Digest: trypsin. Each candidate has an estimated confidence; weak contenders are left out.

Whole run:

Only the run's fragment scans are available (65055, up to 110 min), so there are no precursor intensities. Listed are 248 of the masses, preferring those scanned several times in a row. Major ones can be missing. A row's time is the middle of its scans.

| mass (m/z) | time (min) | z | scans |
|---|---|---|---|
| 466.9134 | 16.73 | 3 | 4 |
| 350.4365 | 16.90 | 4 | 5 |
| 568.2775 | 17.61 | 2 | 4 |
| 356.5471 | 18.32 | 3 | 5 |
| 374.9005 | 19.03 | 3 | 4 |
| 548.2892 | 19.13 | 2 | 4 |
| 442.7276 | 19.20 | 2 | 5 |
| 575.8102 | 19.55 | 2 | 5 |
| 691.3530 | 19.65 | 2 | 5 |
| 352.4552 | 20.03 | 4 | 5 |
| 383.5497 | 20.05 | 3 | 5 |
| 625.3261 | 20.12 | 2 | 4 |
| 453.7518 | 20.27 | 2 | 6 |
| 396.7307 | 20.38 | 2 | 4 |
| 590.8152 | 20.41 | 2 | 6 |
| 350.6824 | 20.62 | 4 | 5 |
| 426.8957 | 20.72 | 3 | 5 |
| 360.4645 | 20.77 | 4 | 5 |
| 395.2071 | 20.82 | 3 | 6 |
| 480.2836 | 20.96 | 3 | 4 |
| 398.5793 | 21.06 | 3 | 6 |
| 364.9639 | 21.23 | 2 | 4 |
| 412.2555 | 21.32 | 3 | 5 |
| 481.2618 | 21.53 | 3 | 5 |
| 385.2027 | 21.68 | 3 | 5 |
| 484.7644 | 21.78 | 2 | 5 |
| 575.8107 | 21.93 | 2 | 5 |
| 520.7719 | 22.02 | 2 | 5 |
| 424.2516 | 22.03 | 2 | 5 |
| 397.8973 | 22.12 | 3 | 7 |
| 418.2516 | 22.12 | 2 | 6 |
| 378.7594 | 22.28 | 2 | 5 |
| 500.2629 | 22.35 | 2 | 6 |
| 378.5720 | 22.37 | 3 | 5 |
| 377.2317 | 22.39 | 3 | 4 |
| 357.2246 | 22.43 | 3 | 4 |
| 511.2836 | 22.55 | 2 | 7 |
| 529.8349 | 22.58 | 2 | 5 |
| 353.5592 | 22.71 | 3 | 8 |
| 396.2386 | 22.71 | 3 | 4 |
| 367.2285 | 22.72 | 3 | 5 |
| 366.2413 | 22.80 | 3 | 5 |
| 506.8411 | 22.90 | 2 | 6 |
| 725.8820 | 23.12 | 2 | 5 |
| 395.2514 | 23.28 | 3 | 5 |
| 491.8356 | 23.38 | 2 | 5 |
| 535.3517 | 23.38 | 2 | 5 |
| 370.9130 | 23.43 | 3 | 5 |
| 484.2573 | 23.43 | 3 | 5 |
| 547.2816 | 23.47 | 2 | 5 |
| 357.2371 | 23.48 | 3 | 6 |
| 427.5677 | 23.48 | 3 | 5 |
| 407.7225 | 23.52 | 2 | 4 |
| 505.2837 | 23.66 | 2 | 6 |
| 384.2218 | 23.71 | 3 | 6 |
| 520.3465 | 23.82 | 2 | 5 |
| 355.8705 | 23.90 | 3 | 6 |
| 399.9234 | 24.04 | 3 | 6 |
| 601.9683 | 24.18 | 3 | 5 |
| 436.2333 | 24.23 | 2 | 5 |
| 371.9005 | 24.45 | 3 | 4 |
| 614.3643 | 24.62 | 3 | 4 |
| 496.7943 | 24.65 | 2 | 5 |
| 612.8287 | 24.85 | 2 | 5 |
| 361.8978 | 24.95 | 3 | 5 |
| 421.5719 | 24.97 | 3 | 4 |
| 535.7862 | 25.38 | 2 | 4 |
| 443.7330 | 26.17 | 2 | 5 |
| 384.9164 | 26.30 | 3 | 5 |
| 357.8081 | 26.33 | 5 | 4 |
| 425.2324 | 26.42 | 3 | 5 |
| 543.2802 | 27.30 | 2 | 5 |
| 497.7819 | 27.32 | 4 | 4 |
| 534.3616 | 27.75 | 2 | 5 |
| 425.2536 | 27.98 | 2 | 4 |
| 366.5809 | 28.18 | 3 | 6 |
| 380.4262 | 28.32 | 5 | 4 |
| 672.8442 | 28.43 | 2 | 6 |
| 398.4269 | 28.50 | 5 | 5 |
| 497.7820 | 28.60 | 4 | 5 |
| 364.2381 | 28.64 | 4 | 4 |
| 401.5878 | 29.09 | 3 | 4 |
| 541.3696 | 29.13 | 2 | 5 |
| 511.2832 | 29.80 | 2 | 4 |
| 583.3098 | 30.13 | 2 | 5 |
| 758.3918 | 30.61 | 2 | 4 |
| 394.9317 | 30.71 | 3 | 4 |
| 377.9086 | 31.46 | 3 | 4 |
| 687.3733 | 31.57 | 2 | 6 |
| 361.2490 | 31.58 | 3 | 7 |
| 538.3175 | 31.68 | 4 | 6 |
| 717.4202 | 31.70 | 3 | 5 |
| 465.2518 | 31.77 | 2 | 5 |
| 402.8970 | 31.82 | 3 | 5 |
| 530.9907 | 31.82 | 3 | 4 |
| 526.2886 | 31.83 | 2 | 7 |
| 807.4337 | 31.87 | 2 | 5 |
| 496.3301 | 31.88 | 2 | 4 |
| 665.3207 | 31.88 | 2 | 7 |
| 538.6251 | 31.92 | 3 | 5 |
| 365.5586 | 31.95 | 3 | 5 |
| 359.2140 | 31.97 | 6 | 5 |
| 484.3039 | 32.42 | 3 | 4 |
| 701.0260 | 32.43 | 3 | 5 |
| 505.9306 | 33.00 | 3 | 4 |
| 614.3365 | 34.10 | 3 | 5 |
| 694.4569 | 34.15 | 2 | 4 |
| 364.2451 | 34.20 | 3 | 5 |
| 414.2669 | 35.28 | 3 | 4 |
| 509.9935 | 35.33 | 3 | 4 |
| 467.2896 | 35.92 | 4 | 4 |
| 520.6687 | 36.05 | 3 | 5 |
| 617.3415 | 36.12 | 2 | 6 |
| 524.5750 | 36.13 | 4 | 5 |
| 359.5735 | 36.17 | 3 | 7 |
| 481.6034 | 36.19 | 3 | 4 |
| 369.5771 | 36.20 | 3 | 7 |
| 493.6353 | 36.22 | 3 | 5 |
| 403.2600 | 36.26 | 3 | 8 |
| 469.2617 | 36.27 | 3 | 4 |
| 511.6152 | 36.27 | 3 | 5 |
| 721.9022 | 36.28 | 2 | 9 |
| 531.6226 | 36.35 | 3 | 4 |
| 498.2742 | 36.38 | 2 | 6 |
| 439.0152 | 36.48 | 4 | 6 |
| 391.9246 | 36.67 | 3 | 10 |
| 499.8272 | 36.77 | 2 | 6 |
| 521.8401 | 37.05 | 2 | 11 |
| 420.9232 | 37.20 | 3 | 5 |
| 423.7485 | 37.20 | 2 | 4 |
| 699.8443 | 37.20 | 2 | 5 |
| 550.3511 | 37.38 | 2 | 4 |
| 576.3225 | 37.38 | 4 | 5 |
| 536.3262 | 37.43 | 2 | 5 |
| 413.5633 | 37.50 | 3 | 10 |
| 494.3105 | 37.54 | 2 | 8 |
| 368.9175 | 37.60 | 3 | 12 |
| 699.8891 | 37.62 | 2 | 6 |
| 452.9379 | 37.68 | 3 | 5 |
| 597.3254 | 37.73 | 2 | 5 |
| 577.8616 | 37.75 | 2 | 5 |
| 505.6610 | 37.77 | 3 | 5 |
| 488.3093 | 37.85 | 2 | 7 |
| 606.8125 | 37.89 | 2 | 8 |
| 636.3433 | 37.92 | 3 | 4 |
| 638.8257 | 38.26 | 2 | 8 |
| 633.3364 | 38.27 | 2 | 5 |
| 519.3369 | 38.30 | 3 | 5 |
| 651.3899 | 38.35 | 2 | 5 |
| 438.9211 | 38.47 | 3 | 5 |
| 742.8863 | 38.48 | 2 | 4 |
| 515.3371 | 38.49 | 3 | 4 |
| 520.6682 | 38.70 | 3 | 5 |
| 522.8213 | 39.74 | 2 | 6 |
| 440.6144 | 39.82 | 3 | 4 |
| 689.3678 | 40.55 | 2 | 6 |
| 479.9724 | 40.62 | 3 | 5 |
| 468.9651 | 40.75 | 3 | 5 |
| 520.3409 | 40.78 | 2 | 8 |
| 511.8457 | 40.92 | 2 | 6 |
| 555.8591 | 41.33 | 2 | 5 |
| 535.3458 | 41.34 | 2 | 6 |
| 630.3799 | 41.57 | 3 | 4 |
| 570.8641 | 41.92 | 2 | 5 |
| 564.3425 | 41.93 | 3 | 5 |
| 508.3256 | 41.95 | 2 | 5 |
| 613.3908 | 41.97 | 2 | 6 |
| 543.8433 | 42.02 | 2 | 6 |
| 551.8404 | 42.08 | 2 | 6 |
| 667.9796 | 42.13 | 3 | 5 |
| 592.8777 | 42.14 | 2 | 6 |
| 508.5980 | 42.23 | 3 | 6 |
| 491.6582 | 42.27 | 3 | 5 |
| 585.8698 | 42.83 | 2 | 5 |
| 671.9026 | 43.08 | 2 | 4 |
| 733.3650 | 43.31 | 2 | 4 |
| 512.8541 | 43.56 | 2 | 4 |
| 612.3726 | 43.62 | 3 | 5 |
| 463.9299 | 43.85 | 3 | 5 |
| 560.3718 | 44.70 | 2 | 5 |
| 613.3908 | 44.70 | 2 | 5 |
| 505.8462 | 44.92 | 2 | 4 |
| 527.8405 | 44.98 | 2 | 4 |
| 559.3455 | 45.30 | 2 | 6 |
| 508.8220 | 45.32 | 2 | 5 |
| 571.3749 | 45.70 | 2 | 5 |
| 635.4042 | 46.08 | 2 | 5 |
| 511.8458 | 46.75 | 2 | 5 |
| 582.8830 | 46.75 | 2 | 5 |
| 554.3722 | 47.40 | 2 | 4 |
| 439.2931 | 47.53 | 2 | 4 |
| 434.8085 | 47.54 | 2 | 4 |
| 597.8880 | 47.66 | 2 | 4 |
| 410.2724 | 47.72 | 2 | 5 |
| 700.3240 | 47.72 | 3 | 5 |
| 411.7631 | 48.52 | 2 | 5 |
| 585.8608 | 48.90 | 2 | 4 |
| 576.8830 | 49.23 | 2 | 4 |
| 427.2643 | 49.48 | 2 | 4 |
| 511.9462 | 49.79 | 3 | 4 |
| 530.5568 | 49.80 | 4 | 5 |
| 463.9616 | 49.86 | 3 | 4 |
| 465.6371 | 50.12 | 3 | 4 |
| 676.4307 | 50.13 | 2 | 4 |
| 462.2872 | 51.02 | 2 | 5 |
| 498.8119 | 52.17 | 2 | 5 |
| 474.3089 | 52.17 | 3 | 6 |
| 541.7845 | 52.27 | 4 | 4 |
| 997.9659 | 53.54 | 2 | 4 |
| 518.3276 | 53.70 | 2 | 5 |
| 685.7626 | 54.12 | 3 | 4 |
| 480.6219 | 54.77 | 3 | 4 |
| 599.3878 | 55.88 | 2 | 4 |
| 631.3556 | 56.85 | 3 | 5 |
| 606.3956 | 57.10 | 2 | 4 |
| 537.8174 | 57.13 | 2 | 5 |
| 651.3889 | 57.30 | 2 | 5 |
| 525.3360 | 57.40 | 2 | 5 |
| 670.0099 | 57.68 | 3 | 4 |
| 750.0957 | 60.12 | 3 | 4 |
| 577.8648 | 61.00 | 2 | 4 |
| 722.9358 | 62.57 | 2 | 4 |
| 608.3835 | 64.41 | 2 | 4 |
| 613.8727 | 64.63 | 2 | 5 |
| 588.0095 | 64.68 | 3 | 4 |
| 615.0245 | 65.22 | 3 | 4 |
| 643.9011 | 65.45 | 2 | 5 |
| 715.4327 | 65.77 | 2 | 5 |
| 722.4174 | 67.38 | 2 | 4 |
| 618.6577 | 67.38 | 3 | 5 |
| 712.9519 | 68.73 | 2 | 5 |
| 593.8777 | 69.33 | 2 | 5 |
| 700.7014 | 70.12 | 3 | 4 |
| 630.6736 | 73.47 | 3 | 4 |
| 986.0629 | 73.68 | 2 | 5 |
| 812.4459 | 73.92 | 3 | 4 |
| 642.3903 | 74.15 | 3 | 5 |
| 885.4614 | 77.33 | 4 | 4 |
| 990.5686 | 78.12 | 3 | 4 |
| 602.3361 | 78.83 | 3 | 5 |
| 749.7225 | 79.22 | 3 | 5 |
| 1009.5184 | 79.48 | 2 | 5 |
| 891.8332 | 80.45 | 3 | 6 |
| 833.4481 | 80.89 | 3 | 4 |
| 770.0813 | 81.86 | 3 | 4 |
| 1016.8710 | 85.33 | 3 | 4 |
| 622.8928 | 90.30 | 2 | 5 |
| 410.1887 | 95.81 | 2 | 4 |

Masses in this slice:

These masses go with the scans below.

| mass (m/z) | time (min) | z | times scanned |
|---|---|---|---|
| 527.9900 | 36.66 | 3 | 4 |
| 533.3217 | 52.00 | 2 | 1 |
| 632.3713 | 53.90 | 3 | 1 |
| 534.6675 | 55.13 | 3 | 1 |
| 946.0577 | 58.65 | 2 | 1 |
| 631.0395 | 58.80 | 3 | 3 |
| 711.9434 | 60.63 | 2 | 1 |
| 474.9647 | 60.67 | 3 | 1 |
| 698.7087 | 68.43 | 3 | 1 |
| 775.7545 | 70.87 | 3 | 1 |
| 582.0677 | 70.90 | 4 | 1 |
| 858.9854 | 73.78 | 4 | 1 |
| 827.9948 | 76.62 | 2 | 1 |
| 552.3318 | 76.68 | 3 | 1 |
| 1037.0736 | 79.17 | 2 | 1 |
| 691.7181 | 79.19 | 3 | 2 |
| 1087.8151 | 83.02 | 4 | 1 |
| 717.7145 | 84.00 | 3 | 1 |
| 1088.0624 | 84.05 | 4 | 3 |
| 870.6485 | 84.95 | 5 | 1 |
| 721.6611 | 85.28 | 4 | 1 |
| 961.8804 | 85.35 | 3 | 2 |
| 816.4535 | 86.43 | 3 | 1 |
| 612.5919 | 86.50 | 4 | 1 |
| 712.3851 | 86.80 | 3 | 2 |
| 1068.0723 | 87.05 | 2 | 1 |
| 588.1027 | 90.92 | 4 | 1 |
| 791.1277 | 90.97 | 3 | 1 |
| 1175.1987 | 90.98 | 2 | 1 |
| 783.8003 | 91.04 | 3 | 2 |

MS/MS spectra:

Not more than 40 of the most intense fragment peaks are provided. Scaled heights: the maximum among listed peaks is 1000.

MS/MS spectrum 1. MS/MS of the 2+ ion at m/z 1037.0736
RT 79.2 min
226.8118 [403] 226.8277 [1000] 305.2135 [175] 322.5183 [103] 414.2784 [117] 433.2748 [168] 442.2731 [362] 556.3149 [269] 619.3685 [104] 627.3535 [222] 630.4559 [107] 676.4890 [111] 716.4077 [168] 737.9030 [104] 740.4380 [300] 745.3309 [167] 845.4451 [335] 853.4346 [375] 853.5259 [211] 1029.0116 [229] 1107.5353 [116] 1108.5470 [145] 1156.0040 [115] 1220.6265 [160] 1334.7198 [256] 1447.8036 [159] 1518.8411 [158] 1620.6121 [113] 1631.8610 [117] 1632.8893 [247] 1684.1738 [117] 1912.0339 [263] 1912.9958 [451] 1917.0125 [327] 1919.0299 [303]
Annotation: whole tag (305.21), a1 (414.28), b1 (442.27), b2 (556.31), b3 (627.35), y7 (716.41), b4 (740.44), y8 (845.45), b5 (853.53), y10 (1107.54), y10 isotope (1108.55), y11 (1220.63), y15 (1631.86)
Leading candidate: [TMTpro]-HNALLIFDEVQTGVGR (confidence 99%)

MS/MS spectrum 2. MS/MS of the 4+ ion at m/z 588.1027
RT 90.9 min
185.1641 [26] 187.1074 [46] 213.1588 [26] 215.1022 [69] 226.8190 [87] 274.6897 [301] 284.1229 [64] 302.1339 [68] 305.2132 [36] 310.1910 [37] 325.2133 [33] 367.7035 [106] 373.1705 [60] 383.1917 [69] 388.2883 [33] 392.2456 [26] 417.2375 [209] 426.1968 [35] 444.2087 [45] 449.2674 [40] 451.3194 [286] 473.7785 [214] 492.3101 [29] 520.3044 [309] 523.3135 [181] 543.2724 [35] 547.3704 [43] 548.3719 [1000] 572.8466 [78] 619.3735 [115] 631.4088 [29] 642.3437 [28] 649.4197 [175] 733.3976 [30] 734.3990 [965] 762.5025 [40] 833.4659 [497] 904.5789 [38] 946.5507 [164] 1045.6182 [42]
Annotation: VI-CO internal (185.16), SV internal (187.11), VI internal (213.16), VD internal (215.10), y2++ (274.69), VDS-H2O internal (284.12), VDS internal (302.13), whole tag (305.21), y3++ (325.21), DSVA internal (373.17), b1 (392.25), b2 (449.27), y1 (451.32), a3 (492.31), b3 (520.30), y2 (548.37), b4 (619.37), y3-H2O (631.41), y3 (649.42), b5 (734.40), y4 (762.50), b6 (833.47), y6 (904.58), b7 (946.55), b8 (1045.62)
Leading candidate: [TMTpro]-SGAVDVIVVDSVAALTPK[TMTpro] (confidence 99%)

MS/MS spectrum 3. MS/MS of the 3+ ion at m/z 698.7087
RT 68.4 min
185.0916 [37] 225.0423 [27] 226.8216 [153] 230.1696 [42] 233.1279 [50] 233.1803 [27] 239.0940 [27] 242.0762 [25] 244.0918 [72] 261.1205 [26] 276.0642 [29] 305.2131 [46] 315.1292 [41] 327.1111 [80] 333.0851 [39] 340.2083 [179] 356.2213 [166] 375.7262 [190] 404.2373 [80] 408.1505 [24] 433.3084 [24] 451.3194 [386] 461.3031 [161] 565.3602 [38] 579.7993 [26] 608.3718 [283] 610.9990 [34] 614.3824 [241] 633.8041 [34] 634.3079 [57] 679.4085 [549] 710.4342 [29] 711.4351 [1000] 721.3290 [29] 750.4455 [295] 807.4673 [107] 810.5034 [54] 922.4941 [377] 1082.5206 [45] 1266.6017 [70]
Annotation: PY-CO internal (233.13), AGD internal (244.09), PY internal (261.12), DC[Carbamidomethyl] internal (276.06), whole tag (305.21), AAGD internal (315.13), GDC[Carbamidomethyl] internal (333.09), y3++ (356.22), a2 (433.31), y1 (451.32), b2 (461.30), b3 (608.37), y2 (614.38), b4 (679.41), y3 (711.44), b5 (750.45), b6 (807.47), y4 (810.50), b7 (922.49), b8 (1082.52), b10-H2O (1266.60)
Leading candidate: [TMTpro]-GVFAAGDC[Carbamidomethyl]TTVPYK[TMTpro] (confidence 99%)

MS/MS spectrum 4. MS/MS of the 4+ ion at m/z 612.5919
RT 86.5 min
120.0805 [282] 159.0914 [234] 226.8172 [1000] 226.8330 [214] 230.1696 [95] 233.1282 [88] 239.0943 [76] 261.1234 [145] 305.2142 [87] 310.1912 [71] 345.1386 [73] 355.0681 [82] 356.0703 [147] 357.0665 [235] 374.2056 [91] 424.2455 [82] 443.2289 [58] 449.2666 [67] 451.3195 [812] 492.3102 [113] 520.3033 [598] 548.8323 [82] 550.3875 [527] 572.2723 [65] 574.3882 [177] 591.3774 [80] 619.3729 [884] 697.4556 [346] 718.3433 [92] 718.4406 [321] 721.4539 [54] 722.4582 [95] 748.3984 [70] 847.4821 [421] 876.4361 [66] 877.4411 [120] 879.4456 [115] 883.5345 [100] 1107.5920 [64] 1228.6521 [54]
Annotation: imm F (120.08), imm W (159.09), PY-CO internal (233.13), PY internal (261.12), whole tag (305.21), SEQ internal (345.14), PYL internal (374.21), b2 (449.27), y1 (451.32), a3 (492.31), b3 (520.30), y2 (550.39), a4 (591.38), b4 (619.37), y3 (697.46), PYLSEQ internal (718.34), b5 (718.44), b6 (847.48), y4 (883.53), b8 (1107.59)
Leading candidate: [TMTpro]-SGAVVEPYLSEQWFVK[TMTpro] (confidence 99%)

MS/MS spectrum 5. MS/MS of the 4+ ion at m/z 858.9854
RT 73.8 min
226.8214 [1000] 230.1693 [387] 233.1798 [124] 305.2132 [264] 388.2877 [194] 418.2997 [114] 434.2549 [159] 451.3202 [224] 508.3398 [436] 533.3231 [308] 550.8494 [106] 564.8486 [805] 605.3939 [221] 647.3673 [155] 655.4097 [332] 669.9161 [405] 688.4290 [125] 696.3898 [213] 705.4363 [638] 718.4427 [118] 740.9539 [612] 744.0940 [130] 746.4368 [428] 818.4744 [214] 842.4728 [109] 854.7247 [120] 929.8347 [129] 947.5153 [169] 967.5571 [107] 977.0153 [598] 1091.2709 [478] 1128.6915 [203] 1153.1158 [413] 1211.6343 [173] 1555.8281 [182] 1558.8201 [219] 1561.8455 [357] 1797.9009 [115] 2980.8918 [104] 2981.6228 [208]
Annotation: whole tag (305.21), b1 (434.25), y1 (451.32), y2 (508.34), b2 (533.32), b4++ (564.85), y3 (655.41), b6++ (669.92), b3 (696.39), b7++ (705.44), b8++ (740.95), y4 (818.47), prec-NH3++++ (854.72), y5 (947.52), y11++ (977.02), b4 (1128.69), y15++ (1153.12)
Leading candidate: [TMTpro]-EVYK[TMTpro]PLAAPEMSK[TMTpro]EEYFGK[TMTpro] (confidence 99%)

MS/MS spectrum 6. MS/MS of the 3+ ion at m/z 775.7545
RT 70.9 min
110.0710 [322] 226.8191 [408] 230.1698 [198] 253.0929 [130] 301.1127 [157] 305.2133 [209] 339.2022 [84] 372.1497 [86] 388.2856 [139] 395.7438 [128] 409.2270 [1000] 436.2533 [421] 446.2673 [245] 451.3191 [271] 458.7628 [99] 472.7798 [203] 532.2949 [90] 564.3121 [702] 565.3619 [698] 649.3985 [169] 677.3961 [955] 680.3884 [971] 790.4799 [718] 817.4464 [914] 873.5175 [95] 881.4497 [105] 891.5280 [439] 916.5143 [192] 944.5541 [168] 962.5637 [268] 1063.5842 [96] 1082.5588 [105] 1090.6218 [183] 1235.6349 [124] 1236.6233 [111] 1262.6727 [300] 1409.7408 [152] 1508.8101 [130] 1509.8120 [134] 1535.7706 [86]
Annotation: imm H (110.07), HD internal (253.09), QGD internal (301.11), whole tag (305.21), AQGD internal (372.15), y4++ (409.23), b1 (436.25), y1 (451.32), y5++ (458.76), y6++ (532.29), b2 (564.31), y2 (565.36), a3 (649.40), b3 (677.40), y3 (680.39), b4 (790.48), y4 (817.45), b5-H2O (873.52), b5 (891.53), y5 (916.51), b6-H2O (944.55), b6 (962.56), y6 (1063.58), b7 (1090.62), y8 (1235.63), b9 (1262.67), b10 (1409.74), b11 (1508.81), b11 isotope (1509.81), y11 (1535.77)
Leading candidate: [TMTpro]-MQILTAQGDFVHDNK[TMTpro] (confidence 99%)

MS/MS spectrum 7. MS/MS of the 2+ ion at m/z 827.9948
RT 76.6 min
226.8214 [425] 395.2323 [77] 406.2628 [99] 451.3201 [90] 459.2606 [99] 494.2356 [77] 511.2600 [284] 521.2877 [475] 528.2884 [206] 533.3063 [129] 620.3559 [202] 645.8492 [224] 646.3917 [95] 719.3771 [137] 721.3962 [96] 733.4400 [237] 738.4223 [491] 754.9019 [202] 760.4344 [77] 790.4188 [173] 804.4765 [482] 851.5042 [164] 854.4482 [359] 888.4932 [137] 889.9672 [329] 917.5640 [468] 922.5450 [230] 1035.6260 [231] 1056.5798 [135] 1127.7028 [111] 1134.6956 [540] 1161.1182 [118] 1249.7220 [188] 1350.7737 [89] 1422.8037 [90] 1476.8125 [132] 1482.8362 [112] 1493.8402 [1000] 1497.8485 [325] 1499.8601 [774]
Annotation: b1 (406.26), y4-NH3 (511.26), b2 (521.29), y4 (528.29), b3 (620.36), y6-NH3 (721.40), b4 (733.44), y6 (738.42), b5 (804.48), y7 (851.50), b6 (917.56), y8 (922.55), y9 (1035.63), b8 (1127.70), y10 (1134.70), y11 (1249.72)
Leading candidate: [TMTpro]-TDVLALPLPQQR (confidence 99%)

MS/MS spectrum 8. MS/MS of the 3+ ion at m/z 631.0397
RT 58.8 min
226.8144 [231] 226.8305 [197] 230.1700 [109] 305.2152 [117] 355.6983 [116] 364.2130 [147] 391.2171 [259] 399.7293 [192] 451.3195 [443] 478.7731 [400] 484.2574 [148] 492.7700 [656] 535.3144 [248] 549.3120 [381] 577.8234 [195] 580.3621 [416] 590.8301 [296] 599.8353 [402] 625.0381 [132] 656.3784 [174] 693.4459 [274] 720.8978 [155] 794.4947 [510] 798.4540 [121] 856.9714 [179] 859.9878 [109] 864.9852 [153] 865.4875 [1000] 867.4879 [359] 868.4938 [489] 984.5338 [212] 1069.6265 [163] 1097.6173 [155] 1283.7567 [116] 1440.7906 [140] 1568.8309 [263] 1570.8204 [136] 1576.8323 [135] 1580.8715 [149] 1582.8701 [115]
Annotation: whole tag (305.22), b3-NH3++ (355.70), b3++ (364.21), b4-NH3++ (391.22), b4++ (399.73), y1 (451.32), b5-NH3++ (484.26), b5++ (492.77), b6++ (549.31), y2 (580.36), b7-H2O++ (590.83), b7++ (599.84), prec-H2O+++ (625.04), b8++ (656.38), y3 (693.45), b9++ (720.90), y4 (794.49), b4 (798.45), b5 (984.53), a6 (1069.63), b6 (1097.62), b9 (1440.79)
Leading candidate: [TMTpro]-RHEAWITLEK[TMTpro] (confidence 99%)

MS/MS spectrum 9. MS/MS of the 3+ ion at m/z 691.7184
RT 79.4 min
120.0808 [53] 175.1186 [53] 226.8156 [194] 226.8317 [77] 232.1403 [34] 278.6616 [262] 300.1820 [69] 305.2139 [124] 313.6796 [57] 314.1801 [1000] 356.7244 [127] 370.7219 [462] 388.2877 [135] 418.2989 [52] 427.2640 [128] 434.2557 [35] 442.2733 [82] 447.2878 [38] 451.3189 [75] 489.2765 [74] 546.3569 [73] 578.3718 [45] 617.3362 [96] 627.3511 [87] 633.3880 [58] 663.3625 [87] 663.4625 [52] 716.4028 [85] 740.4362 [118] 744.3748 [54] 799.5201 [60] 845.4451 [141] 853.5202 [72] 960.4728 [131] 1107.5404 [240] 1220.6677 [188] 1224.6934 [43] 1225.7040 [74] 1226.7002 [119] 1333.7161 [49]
Same neutral mass as scan 1, at another charge and at about the same time. The peaks in common include that scan's b1, b3, b4, b5, y7, y8 and y10.
Annotation: imm F (120.08), y1 (175.12), y2 (232.14), b2++ (278.66), whole tag (305.21), b3++ (314.18), b4++ (370.72), b5++ (427.26), b1 (442.27), y5 (489.28), y6 (617.34), b3 (627.35), y7 (716.40), b4 (740.44), y8 (845.45), b5 (853.52), y9 (960.47), y10 (1107.54), y12 (1333.72)
Leading candidate: [TMTpro]-HNALLIFDEVQTGVGR (confidence 99%)

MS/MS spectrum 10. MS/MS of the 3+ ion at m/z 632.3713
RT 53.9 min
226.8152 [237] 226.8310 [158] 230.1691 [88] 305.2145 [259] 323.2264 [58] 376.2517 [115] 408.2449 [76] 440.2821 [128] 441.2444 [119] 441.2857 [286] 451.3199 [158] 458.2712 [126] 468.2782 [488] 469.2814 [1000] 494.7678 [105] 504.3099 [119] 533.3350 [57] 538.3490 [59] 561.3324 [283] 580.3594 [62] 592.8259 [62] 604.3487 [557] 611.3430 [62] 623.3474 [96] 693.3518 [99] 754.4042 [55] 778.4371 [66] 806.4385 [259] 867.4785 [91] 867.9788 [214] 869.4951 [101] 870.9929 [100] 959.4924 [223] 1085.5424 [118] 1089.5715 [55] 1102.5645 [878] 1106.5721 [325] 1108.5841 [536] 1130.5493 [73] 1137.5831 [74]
Annotation: whole tag (305.21), y1 (451.32), b5++ (494.77), y2 (580.36), b7-H2O++ (592.83)
Leading candidate: [TMTpro]-RHEAW[Trp->Kynurenin]ITLEK[TMTpro] (confidence 35%) / anything else (confidence 65%)

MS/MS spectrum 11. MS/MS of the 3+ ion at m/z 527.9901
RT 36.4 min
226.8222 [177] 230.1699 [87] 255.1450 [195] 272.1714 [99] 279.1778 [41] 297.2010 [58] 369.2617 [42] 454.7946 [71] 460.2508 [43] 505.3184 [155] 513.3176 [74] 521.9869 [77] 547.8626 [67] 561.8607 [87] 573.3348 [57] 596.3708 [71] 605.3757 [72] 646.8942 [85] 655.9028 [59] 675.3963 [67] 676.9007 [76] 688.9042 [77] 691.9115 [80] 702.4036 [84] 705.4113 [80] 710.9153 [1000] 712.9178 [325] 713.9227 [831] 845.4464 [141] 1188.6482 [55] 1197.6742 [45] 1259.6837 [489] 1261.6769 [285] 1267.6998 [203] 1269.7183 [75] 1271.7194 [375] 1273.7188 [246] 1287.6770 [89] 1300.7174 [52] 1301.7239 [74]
Annotation: y2-NH3 (255.15), y2 (272.17), b1++ (369.26), b3++ (454.79), y4 (460.25), b4++ (505.32), prec-H2O+++ (521.99), b5++ (561.86), y5 (573.33), b6-H2O++ (596.37), b6++ (605.38), b7-H2O++ (646.89), b7++ (655.90), y8 (845.45)
Leading candidate: [TMTpro]-K[TMTpro]GNTISTPR (confidence 99%)

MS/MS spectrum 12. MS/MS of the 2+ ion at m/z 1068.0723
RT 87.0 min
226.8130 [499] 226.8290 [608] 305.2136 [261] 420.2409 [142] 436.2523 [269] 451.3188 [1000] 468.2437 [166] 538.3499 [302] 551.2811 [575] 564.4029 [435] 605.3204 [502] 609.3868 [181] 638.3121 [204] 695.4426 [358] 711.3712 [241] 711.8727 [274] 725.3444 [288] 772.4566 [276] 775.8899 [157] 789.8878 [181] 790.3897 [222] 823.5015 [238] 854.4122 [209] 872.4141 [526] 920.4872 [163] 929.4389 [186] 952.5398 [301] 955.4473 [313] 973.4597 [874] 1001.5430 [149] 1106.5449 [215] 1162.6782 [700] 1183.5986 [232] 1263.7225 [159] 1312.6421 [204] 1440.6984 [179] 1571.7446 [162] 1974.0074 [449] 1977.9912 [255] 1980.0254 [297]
Annotation: whole tag (305.21), b1 (436.25), y1 (451.32), PIEQ internal (468.24), b2 (551.28), y2 (564.40), b3 (638.31), y3 (695.44), b4 (725.34), y4 (823.50), b5 (872.41), y5 (952.54), b6-H2O (955.45), b6 (973.46), y7 (1162.68), b8 (1183.60), y8 (1263.72), b9 (1312.64), b10 (1440.70), b11 (1571.74)
Leading candidate: [TMTpro]-MDSSFTPIEQMLK[TMTpro] (confidence 99%)

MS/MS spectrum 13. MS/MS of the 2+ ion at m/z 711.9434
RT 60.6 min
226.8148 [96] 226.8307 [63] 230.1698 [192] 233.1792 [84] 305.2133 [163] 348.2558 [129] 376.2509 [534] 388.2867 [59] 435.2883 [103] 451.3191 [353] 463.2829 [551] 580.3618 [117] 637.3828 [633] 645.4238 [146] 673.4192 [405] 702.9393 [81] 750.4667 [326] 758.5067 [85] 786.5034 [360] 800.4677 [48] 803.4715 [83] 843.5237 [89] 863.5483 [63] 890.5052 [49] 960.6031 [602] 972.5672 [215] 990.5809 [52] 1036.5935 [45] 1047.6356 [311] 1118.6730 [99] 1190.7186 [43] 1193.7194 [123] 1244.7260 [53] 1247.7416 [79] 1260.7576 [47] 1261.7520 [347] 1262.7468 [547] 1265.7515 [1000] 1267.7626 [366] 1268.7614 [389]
Annotation: whole tag (305.21), a1 (348.26), b1 (376.25), a2 (435.29), y1 (451.32), b2 (463.28), y2 (580.36), y3 (637.38), a4 (645.42), b4 (673.42), prec-H2O++ (702.94), y4 (750.47), a5 (758.51), b5 (786.50), b6 (843.52), y5 (863.55), y6 (960.60), b7 (972.57), y7 (1047.64)
Leading candidate: [TMTpro]-ASPLLGEK[TMTpro] (confidence 99%)

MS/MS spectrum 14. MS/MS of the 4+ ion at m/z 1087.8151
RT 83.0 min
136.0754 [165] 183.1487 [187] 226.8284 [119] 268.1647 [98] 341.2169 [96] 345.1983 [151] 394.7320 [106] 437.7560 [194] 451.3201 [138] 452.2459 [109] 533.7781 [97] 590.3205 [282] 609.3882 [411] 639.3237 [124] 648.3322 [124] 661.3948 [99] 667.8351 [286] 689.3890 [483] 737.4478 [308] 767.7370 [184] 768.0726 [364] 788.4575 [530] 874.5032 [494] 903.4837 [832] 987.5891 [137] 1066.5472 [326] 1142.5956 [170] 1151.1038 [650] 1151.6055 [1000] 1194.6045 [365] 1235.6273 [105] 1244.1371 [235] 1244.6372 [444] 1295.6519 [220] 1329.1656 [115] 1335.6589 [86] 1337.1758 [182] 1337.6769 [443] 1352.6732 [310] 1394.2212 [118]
Annotation: imm Y (136.08), GPI internal (268.16), y5++ (437.76), y1 (451.32), b3 (590.32), y3 (609.39), a4 (661.39), b4 (689.39), y4 (737.45), y18+++ (767.74), y18+++ isotope (768.07), b5 (788.46), y5 (874.50), b6 (903.48), y6 (987.59), b7 (1066.55), y18-NH3++ (1142.60), y18++ (1151.10), y18++ isotope (1151.61), b8 (1194.60), y20-NH3++ (1235.63), y20++ (1244.14), y20++ isotope (1244.64), b9 (1295.65), b10-NH3 (1335.66), y21++ (1337.18), y21++ isotope (1337.68), b10 (1352.67)
Leading candidate: [TMTpro]-NGNVVDYQTGPIIWGEPGTNGQHAFYQLIHQGTK[TMTpro] (confidence 90%)

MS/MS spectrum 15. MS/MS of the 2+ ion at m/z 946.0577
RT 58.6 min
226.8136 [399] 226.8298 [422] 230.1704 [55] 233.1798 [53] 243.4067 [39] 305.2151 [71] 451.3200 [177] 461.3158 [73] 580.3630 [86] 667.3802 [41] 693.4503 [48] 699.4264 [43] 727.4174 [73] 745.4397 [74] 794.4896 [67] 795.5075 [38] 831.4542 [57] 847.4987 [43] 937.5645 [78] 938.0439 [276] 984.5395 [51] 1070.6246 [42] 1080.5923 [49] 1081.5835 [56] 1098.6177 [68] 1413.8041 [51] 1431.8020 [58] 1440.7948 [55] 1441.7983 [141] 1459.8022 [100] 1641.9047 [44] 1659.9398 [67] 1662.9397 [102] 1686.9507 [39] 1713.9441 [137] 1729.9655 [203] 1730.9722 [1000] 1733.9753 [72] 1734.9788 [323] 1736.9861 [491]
The same neutral mass as scan 8, in a different charge state and at about the same time. Recurring here: that scan's b5, b9, y1, y2, y3 and y4.
Annotation: whole tag (305.22), y1 (451.32), b1 (461.32), y2 (580.36), y3 (693.45), a3 (699.43), b3 (727.42), y4 (794.49), b5 (984.54), b6-NH3 (1080.59), b9 (1440.79)
Leading candidate: [TMTpro]-RHEAWITLEK[TMTpro] (confidence 90%)

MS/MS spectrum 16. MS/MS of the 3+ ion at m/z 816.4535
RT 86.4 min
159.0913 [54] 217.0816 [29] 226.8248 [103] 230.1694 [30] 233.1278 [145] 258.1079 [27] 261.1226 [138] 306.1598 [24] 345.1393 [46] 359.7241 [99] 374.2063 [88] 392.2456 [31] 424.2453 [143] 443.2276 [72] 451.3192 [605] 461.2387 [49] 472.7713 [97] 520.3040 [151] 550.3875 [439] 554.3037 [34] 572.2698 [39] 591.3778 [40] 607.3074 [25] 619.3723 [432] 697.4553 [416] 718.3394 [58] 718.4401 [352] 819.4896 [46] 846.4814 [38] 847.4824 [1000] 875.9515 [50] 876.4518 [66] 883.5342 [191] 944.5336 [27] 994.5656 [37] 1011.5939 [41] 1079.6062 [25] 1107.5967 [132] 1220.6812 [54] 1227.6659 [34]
Same neutral mass as scan 4, in a different charge state and at about the same time. Recurring here: scan 4's b4, b5, b6, b8, y1, y2, y3 and y4.
Annotation: imm W (159.09), SE internal (217.08), PY-CO internal (233.13), EQ internal (258.11), PY internal (261.12), SEQ internal (345.14), PYL internal (374.21), b1 (392.25), y1 (451.32), PYLS internal (461.24), b3 (520.30), y2 (550.39), a4 (591.38), b4 (619.37), y3 (697.46), PYLSEQ internal (718.34), b5 (718.44), a6 (819.49), b6 (847.48), y4 (883.53), b7 (944.53), y5-NH3 (994.57), y5 (1011.59), a8 (1079.61), b8 (1107.60), b9 (1220.68), y7 (1227.67)
Leading candidate: [TMTpro]-SGAVVEPYLSEQWFVK[TMTpro] (confidence 99%)

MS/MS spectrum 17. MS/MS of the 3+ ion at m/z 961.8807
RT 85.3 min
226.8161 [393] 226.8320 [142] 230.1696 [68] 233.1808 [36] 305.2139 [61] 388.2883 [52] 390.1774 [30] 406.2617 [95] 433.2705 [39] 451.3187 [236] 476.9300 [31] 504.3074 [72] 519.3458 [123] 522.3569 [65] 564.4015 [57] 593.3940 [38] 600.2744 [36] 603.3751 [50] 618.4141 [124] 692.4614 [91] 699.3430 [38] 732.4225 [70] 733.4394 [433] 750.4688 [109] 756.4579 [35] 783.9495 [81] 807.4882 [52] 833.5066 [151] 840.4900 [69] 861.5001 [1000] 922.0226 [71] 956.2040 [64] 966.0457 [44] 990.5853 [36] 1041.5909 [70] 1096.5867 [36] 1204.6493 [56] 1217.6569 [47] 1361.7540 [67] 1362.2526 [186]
Annotation: whole tag (305.21), b1 (433.27), y1 (451.32), b2 (504.31), y2 (564.40), b3 (603.38), y3 (692.46), b4 (732.42), b9++ (783.95), y4 (807.49), b10++ (840.49), b11++ (922.02), prec-NH3+++ (956.20), y6 (1041.59), b14++ (1096.59), y7 (1204.65), y16-NH3++ (1217.66)
Leading candidate: [TMTpro]-QAVETAK[TMTpro]ETLYSFDQLK[TMTpro] (confidence 99%)

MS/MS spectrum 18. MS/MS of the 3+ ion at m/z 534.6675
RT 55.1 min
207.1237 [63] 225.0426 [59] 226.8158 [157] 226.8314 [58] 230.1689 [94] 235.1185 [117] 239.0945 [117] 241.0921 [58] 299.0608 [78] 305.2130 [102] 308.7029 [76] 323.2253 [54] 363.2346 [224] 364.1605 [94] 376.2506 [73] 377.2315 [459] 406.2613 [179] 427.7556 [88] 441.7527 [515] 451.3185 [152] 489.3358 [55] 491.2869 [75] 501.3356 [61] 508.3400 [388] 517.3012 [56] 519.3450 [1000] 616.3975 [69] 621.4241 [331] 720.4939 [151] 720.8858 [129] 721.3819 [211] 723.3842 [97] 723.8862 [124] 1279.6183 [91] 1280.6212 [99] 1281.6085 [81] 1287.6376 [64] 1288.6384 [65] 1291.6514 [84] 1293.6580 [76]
Annotation: PH-CO internal (207.12), PH internal (235.12), whole tag (305.21), PHE internal (364.16), b4++ (377.23), b1 (406.26), b5++ (441.75), y1 (451.32), b6++ (491.29), b2-H2O (501.34), y2 (508.34), b2 (519.35), b3 (616.40), y3 (621.42), y4 (720.49)
Leading candidate: [TMTpro]-TIPHEVIGK[TMTpro] (confidence 99%)

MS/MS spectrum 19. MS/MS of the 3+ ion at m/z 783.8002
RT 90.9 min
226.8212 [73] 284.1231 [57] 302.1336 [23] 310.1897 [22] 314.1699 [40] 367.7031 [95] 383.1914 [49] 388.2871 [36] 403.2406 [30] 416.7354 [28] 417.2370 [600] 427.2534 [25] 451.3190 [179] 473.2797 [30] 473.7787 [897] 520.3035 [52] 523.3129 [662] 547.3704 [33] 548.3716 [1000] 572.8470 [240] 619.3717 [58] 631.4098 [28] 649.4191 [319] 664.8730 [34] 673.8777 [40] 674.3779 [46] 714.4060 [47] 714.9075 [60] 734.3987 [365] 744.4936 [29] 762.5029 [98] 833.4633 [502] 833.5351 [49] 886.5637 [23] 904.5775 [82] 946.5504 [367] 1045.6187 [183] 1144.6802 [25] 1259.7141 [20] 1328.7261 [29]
The same neutral mass as scan 2, at another charge and at about the same time. The peaks in common include that scan's b6, b7, b8, y1, y2, y3, y4 and y6.
Annotation: VDS-H2O internal (284.12), VDS internal (302.13), VDV internal (314.17), VDVI internal (427.25), y1 (451.32), b3 (520.30), y2 (548.37), b4 (619.37), y3-H2O (631.41), y3 (649.42), b5 (734.40), y4-H2O (744.49), y4 (762.50), b6 (833.46), y5 (833.54), y6-H2O (886.56), y6 (904.58), b7 (946.55), b8 (1045.62), b9 (1144.68), b10 (1259.71), b11-H2O (1328.73)
Leading candidate: [TMTpro]-SGAVDVIVVDSVAALTPK[TMTpro] (confidence 99%)

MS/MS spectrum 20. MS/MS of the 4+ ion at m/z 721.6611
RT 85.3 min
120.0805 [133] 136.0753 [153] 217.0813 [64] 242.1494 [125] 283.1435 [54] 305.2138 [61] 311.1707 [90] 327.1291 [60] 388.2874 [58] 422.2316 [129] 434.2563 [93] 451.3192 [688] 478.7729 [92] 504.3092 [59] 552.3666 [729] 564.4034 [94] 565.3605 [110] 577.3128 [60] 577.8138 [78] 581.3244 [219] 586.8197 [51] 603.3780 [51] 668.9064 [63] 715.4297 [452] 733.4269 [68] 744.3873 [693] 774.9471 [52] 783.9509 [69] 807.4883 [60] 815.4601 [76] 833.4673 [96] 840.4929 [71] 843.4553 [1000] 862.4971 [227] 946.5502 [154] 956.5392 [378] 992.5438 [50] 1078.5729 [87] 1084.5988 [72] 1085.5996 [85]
The same neutral mass as scan 17, at another charge and at about the same time. Recurring here: scan 17's b2, b3, b9++, b10++, y1, y2 and y4.
Annotation: imm F (120.08), imm Y (136.08), whole tag (305.21), y1 (451.32), b2 (504.31), y2 (564.40), b3 (603.38), b7++ (668.91), b8++ (733.43), b9-H2O++ (774.95), b9++ (783.95), y4 (807.49), b5-H2O (815.46), b5 (833.47), b10++ (840.49), b12-H2O++ (956.54)
Leading candidate: [TMTpro]-QAVETAK[TMTpro]ETLYSFDQLK[TMTpro] (confidence 99%)
Probably co-isolated: [TMTpro]-EFYVLQSEFYTK[TMTpro], charge 3, m/z 721.39; its peaks: y2 (552.37), b2 (581.32), y3 (715.43), b3 (744.39), b4 (843.46), y4 (862.50), y6 (1078.57), b6 (1084.60)

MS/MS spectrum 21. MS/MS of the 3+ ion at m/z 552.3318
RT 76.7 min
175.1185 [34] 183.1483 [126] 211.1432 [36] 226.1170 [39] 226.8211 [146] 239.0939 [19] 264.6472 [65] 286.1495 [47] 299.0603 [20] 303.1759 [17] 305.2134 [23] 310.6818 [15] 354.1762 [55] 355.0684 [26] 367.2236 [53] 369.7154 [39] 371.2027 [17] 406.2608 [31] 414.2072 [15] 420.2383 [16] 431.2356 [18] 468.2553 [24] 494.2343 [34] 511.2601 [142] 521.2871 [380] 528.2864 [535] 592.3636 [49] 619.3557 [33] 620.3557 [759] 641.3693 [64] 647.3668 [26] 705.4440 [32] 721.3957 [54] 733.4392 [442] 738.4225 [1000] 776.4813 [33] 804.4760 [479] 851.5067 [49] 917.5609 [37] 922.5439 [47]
The same neutral mass as scan 7, in a different charge state and at about the same time. Shared peaks include scan 7's b3, b4, b5, b6, y4, y6, y7 and y8.
Annotation: y1 (175.12), LP-CO internal (183.15), LP internal (211.14), PQ internal (226.12), y4++ (264.65), y2-NH3 (286.15), y2 (303.18), whole tag (305.21), PQQ internal (354.18), y6++ (369.72), b1 (406.26), y3-NH3 (414.21), y3 (431.24), y4-NH3 (511.26), b2 (521.29), y4 (528.29), a3 (592.36), b3 (620.36), y5 (641.37), a4 (705.44), y6-NH3 (721.40), b4 (733.44), y6 (738.42), a5 (776.48), b5 (804.48), y7 (851.51), b6 (917.56), y8 (922.54)
Leading candidate: [TMTpro]-TDVLALPLPQQR (confidence 99%)

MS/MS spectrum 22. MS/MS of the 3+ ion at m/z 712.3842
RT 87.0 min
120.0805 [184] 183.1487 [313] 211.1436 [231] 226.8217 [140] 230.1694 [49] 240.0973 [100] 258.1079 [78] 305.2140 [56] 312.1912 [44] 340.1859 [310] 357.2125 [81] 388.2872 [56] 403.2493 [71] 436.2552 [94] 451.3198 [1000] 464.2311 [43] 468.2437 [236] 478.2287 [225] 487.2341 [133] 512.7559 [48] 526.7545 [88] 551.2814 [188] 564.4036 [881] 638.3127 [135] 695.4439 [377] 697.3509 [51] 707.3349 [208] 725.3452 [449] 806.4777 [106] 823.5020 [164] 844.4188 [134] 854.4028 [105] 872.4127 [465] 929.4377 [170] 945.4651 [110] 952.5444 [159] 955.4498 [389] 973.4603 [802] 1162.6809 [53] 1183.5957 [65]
Same neutral mass as scan 12, in a different charge state and at about the same time. Shared peaks include scan 12's b6, b8, y1, y2, y3, y4, y5 and y7.
Annotation: imm F (120.08), PI-CO internal (183.15), PI internal (211.14), EQ-H2O internal (240.10), EQ internal (258.11), whole tag (305.21), TPI internal (312.19), PIE internal (340.19), b1 (436.26), y1 (451.32), PIEQ internal (468.24), b2 (551.28), y2 (564.40), b3 (638.31), y3 (695.44), a4 (697.35), b4-H2O (707.33), b4 (725.35), y4-NH3 (806.48), y4 (823.50), a5 (844.42), b5-H2O (854.40), b5 (872.41), a6 (945.47), y5 (952.54), b6-H2O (955.45), b6 (973.46), y7 (1162.68), b8 (1183.60)
Leading candidate: [TMTpro]-MDSSFTPIEQMLK[TMTpro] (confidence 99%)

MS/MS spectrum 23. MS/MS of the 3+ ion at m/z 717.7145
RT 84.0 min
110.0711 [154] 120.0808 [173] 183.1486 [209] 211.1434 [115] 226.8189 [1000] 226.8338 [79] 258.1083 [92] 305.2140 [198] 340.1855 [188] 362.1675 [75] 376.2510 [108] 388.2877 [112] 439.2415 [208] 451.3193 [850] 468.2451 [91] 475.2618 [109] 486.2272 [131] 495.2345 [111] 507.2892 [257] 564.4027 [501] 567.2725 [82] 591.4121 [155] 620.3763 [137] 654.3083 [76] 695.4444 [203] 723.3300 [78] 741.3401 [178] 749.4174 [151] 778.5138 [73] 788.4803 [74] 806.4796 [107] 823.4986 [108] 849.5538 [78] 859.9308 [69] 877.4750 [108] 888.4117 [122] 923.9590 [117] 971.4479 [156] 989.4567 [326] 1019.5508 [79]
Against scan 22, this peptide measures about 15.99 Da heavier. Recurring here: that scan's y1, y2, y3 and y4. Shifted by that mass: that scan's b2 to 567.27, b3 to 654.31, b4 to 741.34, b5 to 888.41, b6 to 989.46.
Annotation: imm F (120.08), PI-CO internal (183.15), PI internal (211.14), EQ internal (258.11), whole tag (305.21), PIE internal (340.19), y1 (451.32), PIEQ internal (468.25), y2 (564.40), b2 (567.27), b3 (654.31), y3 (695.44), b4-H2O (723.33), b4 (741.34), y10++ (749.42), y4-NH3 (806.48), y4 (823.50), b5 (888.41), b6-H2O (971.45), b6 (989.46)
Leading candidate: [TMTpro]-M[Oxidation]DSSFTPIEQMLK[TMTpro] (confidence 99%)

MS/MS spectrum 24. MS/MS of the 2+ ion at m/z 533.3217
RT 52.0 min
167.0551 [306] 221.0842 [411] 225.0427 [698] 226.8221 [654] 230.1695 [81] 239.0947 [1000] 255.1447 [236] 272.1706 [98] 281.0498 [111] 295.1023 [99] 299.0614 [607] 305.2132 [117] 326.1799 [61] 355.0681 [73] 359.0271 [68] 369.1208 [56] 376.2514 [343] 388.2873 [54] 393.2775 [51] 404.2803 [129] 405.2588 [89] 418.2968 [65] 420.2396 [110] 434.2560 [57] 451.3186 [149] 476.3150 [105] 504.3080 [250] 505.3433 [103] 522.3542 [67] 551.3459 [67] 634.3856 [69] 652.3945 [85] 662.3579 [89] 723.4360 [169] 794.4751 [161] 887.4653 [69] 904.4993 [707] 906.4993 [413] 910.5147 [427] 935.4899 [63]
Annotation: y2-NH3 (255.14), y2 (272.17), whole tag (305.21), y3-NH3 (326.18), b1 (404.28), b2 (551.35), b3-H2O (634.39), b3 (652.39), y6 (662.36), b4 (723.44), b5 (794.48)
Leading candidate: [TMTpro]-VFTAAPR (confidence 90%)

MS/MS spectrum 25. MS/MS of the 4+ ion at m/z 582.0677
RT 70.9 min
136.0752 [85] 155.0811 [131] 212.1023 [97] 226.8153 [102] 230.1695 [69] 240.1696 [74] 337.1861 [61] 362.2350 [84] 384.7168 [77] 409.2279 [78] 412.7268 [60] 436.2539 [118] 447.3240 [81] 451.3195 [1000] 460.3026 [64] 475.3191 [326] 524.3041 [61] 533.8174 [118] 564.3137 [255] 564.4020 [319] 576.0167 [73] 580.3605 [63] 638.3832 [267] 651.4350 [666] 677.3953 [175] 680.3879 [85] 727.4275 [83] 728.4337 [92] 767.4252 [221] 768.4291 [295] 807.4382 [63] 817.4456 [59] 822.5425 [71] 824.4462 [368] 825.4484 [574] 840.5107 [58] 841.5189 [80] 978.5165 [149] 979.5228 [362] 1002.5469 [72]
The same neutral mass as scan 6, at another charge and at about the same time. The peaks in common include scan 6's b1, b2, b3, y1, y3, y4 and y4++.
Annotation: y4++ (409.23), b1 (436.25), y1 (451.32), b2 (564.31), b3 (677.40), y3 (680.39), y4 (817.45)
Leading candidate: [TMTpro]-MQILTAQGDFVHDNK[TMTpro] (confidence 90%)

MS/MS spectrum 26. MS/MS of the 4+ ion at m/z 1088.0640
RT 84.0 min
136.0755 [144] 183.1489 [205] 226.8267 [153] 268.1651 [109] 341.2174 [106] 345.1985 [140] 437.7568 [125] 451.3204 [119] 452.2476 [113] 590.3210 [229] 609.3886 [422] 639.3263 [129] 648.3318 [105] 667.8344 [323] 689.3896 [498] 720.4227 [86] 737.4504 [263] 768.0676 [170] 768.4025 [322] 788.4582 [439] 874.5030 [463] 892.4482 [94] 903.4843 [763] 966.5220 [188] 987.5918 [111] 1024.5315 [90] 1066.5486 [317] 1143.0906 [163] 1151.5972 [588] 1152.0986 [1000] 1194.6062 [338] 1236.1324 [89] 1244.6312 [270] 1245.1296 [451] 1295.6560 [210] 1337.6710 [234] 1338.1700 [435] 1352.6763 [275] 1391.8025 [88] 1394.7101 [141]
Compared with scan 14, this peptide measures about 1.00 Da heavier. Recurring here: that scan's b9, b10, y1, y3, y4, y5, y5++ and y6. Moved by the same mass, divided by the ion's charge: scan 14's y18++ to 1151.60, y18+++ to 768.07, y20++ to 1244.63, y21++ to 1337.67.
Annotation: imm Y (136.08), GPI internal (268.17), y5++ (437.76), y1 (451.32), b3 (590.32), y3 (609.39), b4 (689.39), y4-NH3 (720.42), y4 (737.45), y18+++ (768.07), y18+++ isotope (768.40), b5 (788.46), y5 (874.50), b6 (903.48), y14++ (966.52), y6 (987.59), b7 (1066.55), y18-NH3++ (1143.09), y18++ (1151.60), y18++ isotope (1152.10), b8 (1194.61), y20++ (1244.63), y20++ isotope (1245.13), b9 (1295.66), y21++ (1337.67), y21++ isotope (1338.17), b10 (1352.68), y9 (1391.80)
Leading candidate: [TMTpro]-NGNVVDYQTGPIIWGEPGTN[Deamidated]GQHAFYQLIHQGTK[TMTpro] (confidence 90%)

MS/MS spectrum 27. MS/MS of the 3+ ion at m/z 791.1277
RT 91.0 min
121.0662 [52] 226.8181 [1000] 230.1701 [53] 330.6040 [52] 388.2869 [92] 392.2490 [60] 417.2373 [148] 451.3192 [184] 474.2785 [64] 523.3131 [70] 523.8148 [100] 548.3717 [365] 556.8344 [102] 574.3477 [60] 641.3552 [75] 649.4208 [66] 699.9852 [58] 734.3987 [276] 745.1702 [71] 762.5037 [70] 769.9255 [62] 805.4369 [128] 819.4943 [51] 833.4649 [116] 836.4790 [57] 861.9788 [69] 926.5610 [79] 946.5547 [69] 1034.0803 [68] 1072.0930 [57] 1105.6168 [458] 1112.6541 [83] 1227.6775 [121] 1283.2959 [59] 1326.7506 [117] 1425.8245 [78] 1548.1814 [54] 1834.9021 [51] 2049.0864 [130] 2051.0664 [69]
Annotation: no ion series assigned
Leading candidate: none found

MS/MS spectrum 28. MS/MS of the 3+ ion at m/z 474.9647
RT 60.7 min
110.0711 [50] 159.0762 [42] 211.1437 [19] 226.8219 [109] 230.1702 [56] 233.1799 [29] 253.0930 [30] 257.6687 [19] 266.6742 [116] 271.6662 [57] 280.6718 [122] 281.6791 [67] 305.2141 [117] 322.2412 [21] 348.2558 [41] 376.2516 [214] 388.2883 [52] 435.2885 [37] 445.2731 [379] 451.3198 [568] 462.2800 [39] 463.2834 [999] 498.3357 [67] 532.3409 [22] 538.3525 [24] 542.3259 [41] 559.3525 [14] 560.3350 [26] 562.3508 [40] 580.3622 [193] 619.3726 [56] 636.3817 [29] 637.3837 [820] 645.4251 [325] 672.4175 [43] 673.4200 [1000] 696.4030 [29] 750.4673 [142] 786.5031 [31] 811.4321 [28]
Same neutral mass as scan 13, in a different charge state and at about the same time. Recurring here: that scan's b1, b2, b4, b5, y1, y2, y3 and y4.
Annotation: PL internal (211.14), y2-H2O++ (281.68), whole tag (305.21), a1 (348.26), b1 (376.25), a2 (435.29), b2-H2O (445.27), y1 (451.32), b2 (463.28), a3 (532.34), b3-H2O (542.33), b3 (560.34), y2-H2O (562.35), y2 (580.36), y3-H2O (619.37), y3 (637.38), a4 (645.43), b4 (673.42), y4 (750.47), b5 (786.50)
Leading candidate: [TMTpro]-ASPLLGEK[TMTpro] (confidence 99%)

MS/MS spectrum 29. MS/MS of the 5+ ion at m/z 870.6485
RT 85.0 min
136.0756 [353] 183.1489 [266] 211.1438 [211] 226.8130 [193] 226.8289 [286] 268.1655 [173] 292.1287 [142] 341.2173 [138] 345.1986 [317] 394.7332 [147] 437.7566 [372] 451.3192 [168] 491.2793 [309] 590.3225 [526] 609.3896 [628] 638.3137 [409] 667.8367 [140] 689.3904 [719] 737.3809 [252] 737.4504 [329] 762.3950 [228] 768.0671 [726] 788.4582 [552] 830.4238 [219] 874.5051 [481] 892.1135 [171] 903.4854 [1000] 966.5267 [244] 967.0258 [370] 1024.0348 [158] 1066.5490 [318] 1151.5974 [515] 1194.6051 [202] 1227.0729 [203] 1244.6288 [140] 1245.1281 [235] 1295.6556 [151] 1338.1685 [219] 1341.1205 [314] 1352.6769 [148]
The same neutral mass as scan 26, at another charge. Recurring here: scan 26's y3, y4, y5, y5++, y14++, y18++, y18+++ and y20++.
Annotation: imm Y (136.08), PI-CO internal (183.15), PI internal (211.14), GPI internal (268.17), YQ internal (292.13), y5++ (437.76), y1 (451.32), b3 (590.32), y3 (609.39), b4 (689.39), y4 (737.45), y18+++ (768.07), b5 (788.46), y5 (874.51), y21+++ (892.11), b6 (903.49), y14++ (966.53), y14++ isotope (967.03), y15++ (1024.03), b7 (1066.55), y18++ (1151.60), b8 (1194.61), y20++ (1244.63), y20++ isotope (1245.13), b9 (1295.66), b10 (1352.68)
Leading candidate: [TMTpro]-NGNVVDYQTGPIIWGEPGTN[Deamidated]GQHAFYQLIHQGTK[TMTpro] (confidence 95%)

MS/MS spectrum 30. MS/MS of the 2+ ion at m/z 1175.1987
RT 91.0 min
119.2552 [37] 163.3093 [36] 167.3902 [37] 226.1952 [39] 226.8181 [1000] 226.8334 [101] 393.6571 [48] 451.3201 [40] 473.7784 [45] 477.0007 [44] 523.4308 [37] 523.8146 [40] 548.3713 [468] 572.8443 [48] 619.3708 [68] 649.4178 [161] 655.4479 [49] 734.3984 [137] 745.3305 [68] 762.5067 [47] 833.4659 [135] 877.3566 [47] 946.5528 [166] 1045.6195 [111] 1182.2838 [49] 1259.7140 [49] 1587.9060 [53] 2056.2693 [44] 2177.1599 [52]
Same neutral mass as scan 2, at another charge and at about the same time. The peaks in common include that scan's b5, b6, b7, b8, y1, y2, y3 and y4.
Annotation: y1 (451.32), y2 (548.37), b4 (619.37), y3 (649.42), b5 (734.40), y4 (762.51), b6 (833.47), b7 (946.55), b8 (1045.62), b10 (1259.71), b14 (1587.91)
Leading candidate: [TMTpro]-SGAVDVIVVDSVAALTPK[TMTpro] (confidence 99%)

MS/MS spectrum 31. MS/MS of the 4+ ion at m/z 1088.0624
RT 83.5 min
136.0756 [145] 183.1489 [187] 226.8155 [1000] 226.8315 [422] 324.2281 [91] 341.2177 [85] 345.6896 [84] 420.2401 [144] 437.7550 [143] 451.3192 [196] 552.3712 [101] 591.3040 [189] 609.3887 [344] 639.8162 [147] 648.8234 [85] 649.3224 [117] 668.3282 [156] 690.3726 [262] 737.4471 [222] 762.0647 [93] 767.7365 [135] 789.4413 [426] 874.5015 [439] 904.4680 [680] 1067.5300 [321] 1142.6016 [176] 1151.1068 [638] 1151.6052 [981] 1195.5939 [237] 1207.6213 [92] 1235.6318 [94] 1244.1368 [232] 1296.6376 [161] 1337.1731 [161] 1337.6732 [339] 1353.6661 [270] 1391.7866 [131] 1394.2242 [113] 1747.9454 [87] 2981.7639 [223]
Same precursor as scan 26. A modification may sit on another residue here, which would move the fragments between the two sites. The peaks in common include scan 26's y1, y3, y4, y5, y5++ and y9.
Annotation: imm Y (136.08), PII internal (324.23), b1 (420.24), y5++ (437.76), y1 (451.32), y2 (552.37), b3 (591.30), y3 (609.39), b4 (690.37), y4 (737.45), y18+++ (767.74), b5 (789.44), y5 (874.50), b6 (904.47), b7 (1067.53), y18-NH3++ (1142.60), y18++ (1151.11), y18++ isotope (1151.61), b8 (1195.59), y20-NH3++ (1235.63), y20++ (1244.14), b9 (1296.64), y21++ (1337.17), y21++ isotope (1337.67), b10 (1353.67), y9 (1391.79)
Leading candidate: [TMTpro]-N[Deamidated]GNVVDYQTGPIIWGEPGTNGQHAFYQLIHQGTK[TMTpro] (confidence 98%)

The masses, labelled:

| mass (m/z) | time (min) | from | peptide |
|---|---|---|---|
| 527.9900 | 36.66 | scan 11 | [TMTpro]-K[TMTpro]GNTISTPR |
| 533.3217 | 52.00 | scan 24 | [TMTpro]-VFTAAPR |
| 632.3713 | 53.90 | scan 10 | [TMTpro]-RHEAW[Trp->Kynurenin]ITLEK[TMTpro] (only a guess) |
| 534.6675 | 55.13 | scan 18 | [TMTpro]-TIPHEVIGK[TMTpro] |
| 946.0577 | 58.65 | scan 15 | [TMTpro]-RHEAWITLEK[TMTpro] |
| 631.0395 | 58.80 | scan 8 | [TMTpro]-RHEAWITLEK[TMTpro] |
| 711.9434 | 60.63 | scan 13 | [TMTpro]-ASPLLGEK[TMTpro] |
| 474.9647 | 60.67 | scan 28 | [TMTpro]-ASPLLGEK[TMTpro] |
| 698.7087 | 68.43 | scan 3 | [TMTpro]-GVFAAGDC[Carbamidomethyl]TTVPYK[TMTpro] |
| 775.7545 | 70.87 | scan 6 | [TMTpro]-MQILTAQGDFVHDNK[TMTpro] |
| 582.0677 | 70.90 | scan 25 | [TMTpro]-MQILTAQGDFVHDNK[TMTpro] |
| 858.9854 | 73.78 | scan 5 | [TMTpro]-EVYK[TMTpro]PLAAPEMSK[TMTpro]EEYFGK[TMTpro] |
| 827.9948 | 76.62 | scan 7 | [TMTpro]-TDVLALPLPQQR |
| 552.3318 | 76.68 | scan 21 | [TMTpro]-TDVLALPLPQQR |
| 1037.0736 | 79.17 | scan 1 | [TMTpro]-HNALLIFDEVQTGVGR |
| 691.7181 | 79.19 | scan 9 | [TMTpro]-HNALLIFDEVQTGVGR |
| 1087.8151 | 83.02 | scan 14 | [TMTpro]-NGNVVDYQTGPIIWGEPGTNGQHAFYQLIHQGTK[TMTpro] |
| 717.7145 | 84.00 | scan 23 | [TMTpro]-M[Oxidation]DSSFTPIEQMLK[TMTpro] |
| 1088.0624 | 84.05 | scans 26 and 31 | [TMTpro]-N[Deamidated]GNVVDYQTGPIIWGEPGTNGQHAFYQLIHQGTK[TMTpro] |
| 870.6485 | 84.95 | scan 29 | [TMTpro]-NGNVVDYQTGPIIWGEPGTN[Deamidated]GQHAFYQLIHQGTK[TMTpro] |
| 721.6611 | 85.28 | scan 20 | [TMTpro]-QAVETAK[TMTpro]ETLYSFDQLK[TMTpro] |
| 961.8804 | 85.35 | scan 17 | [TMTpro]-QAVETAK[TMTpro]ETLYSFDQLK[TMTpro] |
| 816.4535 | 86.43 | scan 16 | [TMTpro]-SGAVVEPYLSEQWFVK[TMTpro] |
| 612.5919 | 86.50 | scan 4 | [TMTpro]-SGAVVEPYLSEQWFVK[TMTpro] |
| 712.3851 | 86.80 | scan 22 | [TMTpro]-MDSSFTPIEQMLK[TMTpro] |
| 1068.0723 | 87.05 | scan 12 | [TMTpro]-MDSSFTPIEQMLK[TMTpro] |
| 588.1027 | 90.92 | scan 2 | [TMTpro]-SGAVDVIVVDSVAALTPK[TMTpro] |
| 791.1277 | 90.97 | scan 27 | no label |
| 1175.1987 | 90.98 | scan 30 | [TMTpro]-SGAVDVIVVDSVAALTPK[TMTpro] |
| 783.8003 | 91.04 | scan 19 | [TMTpro]-SGAVDVIVVDSVAALTPK[TMTpro] |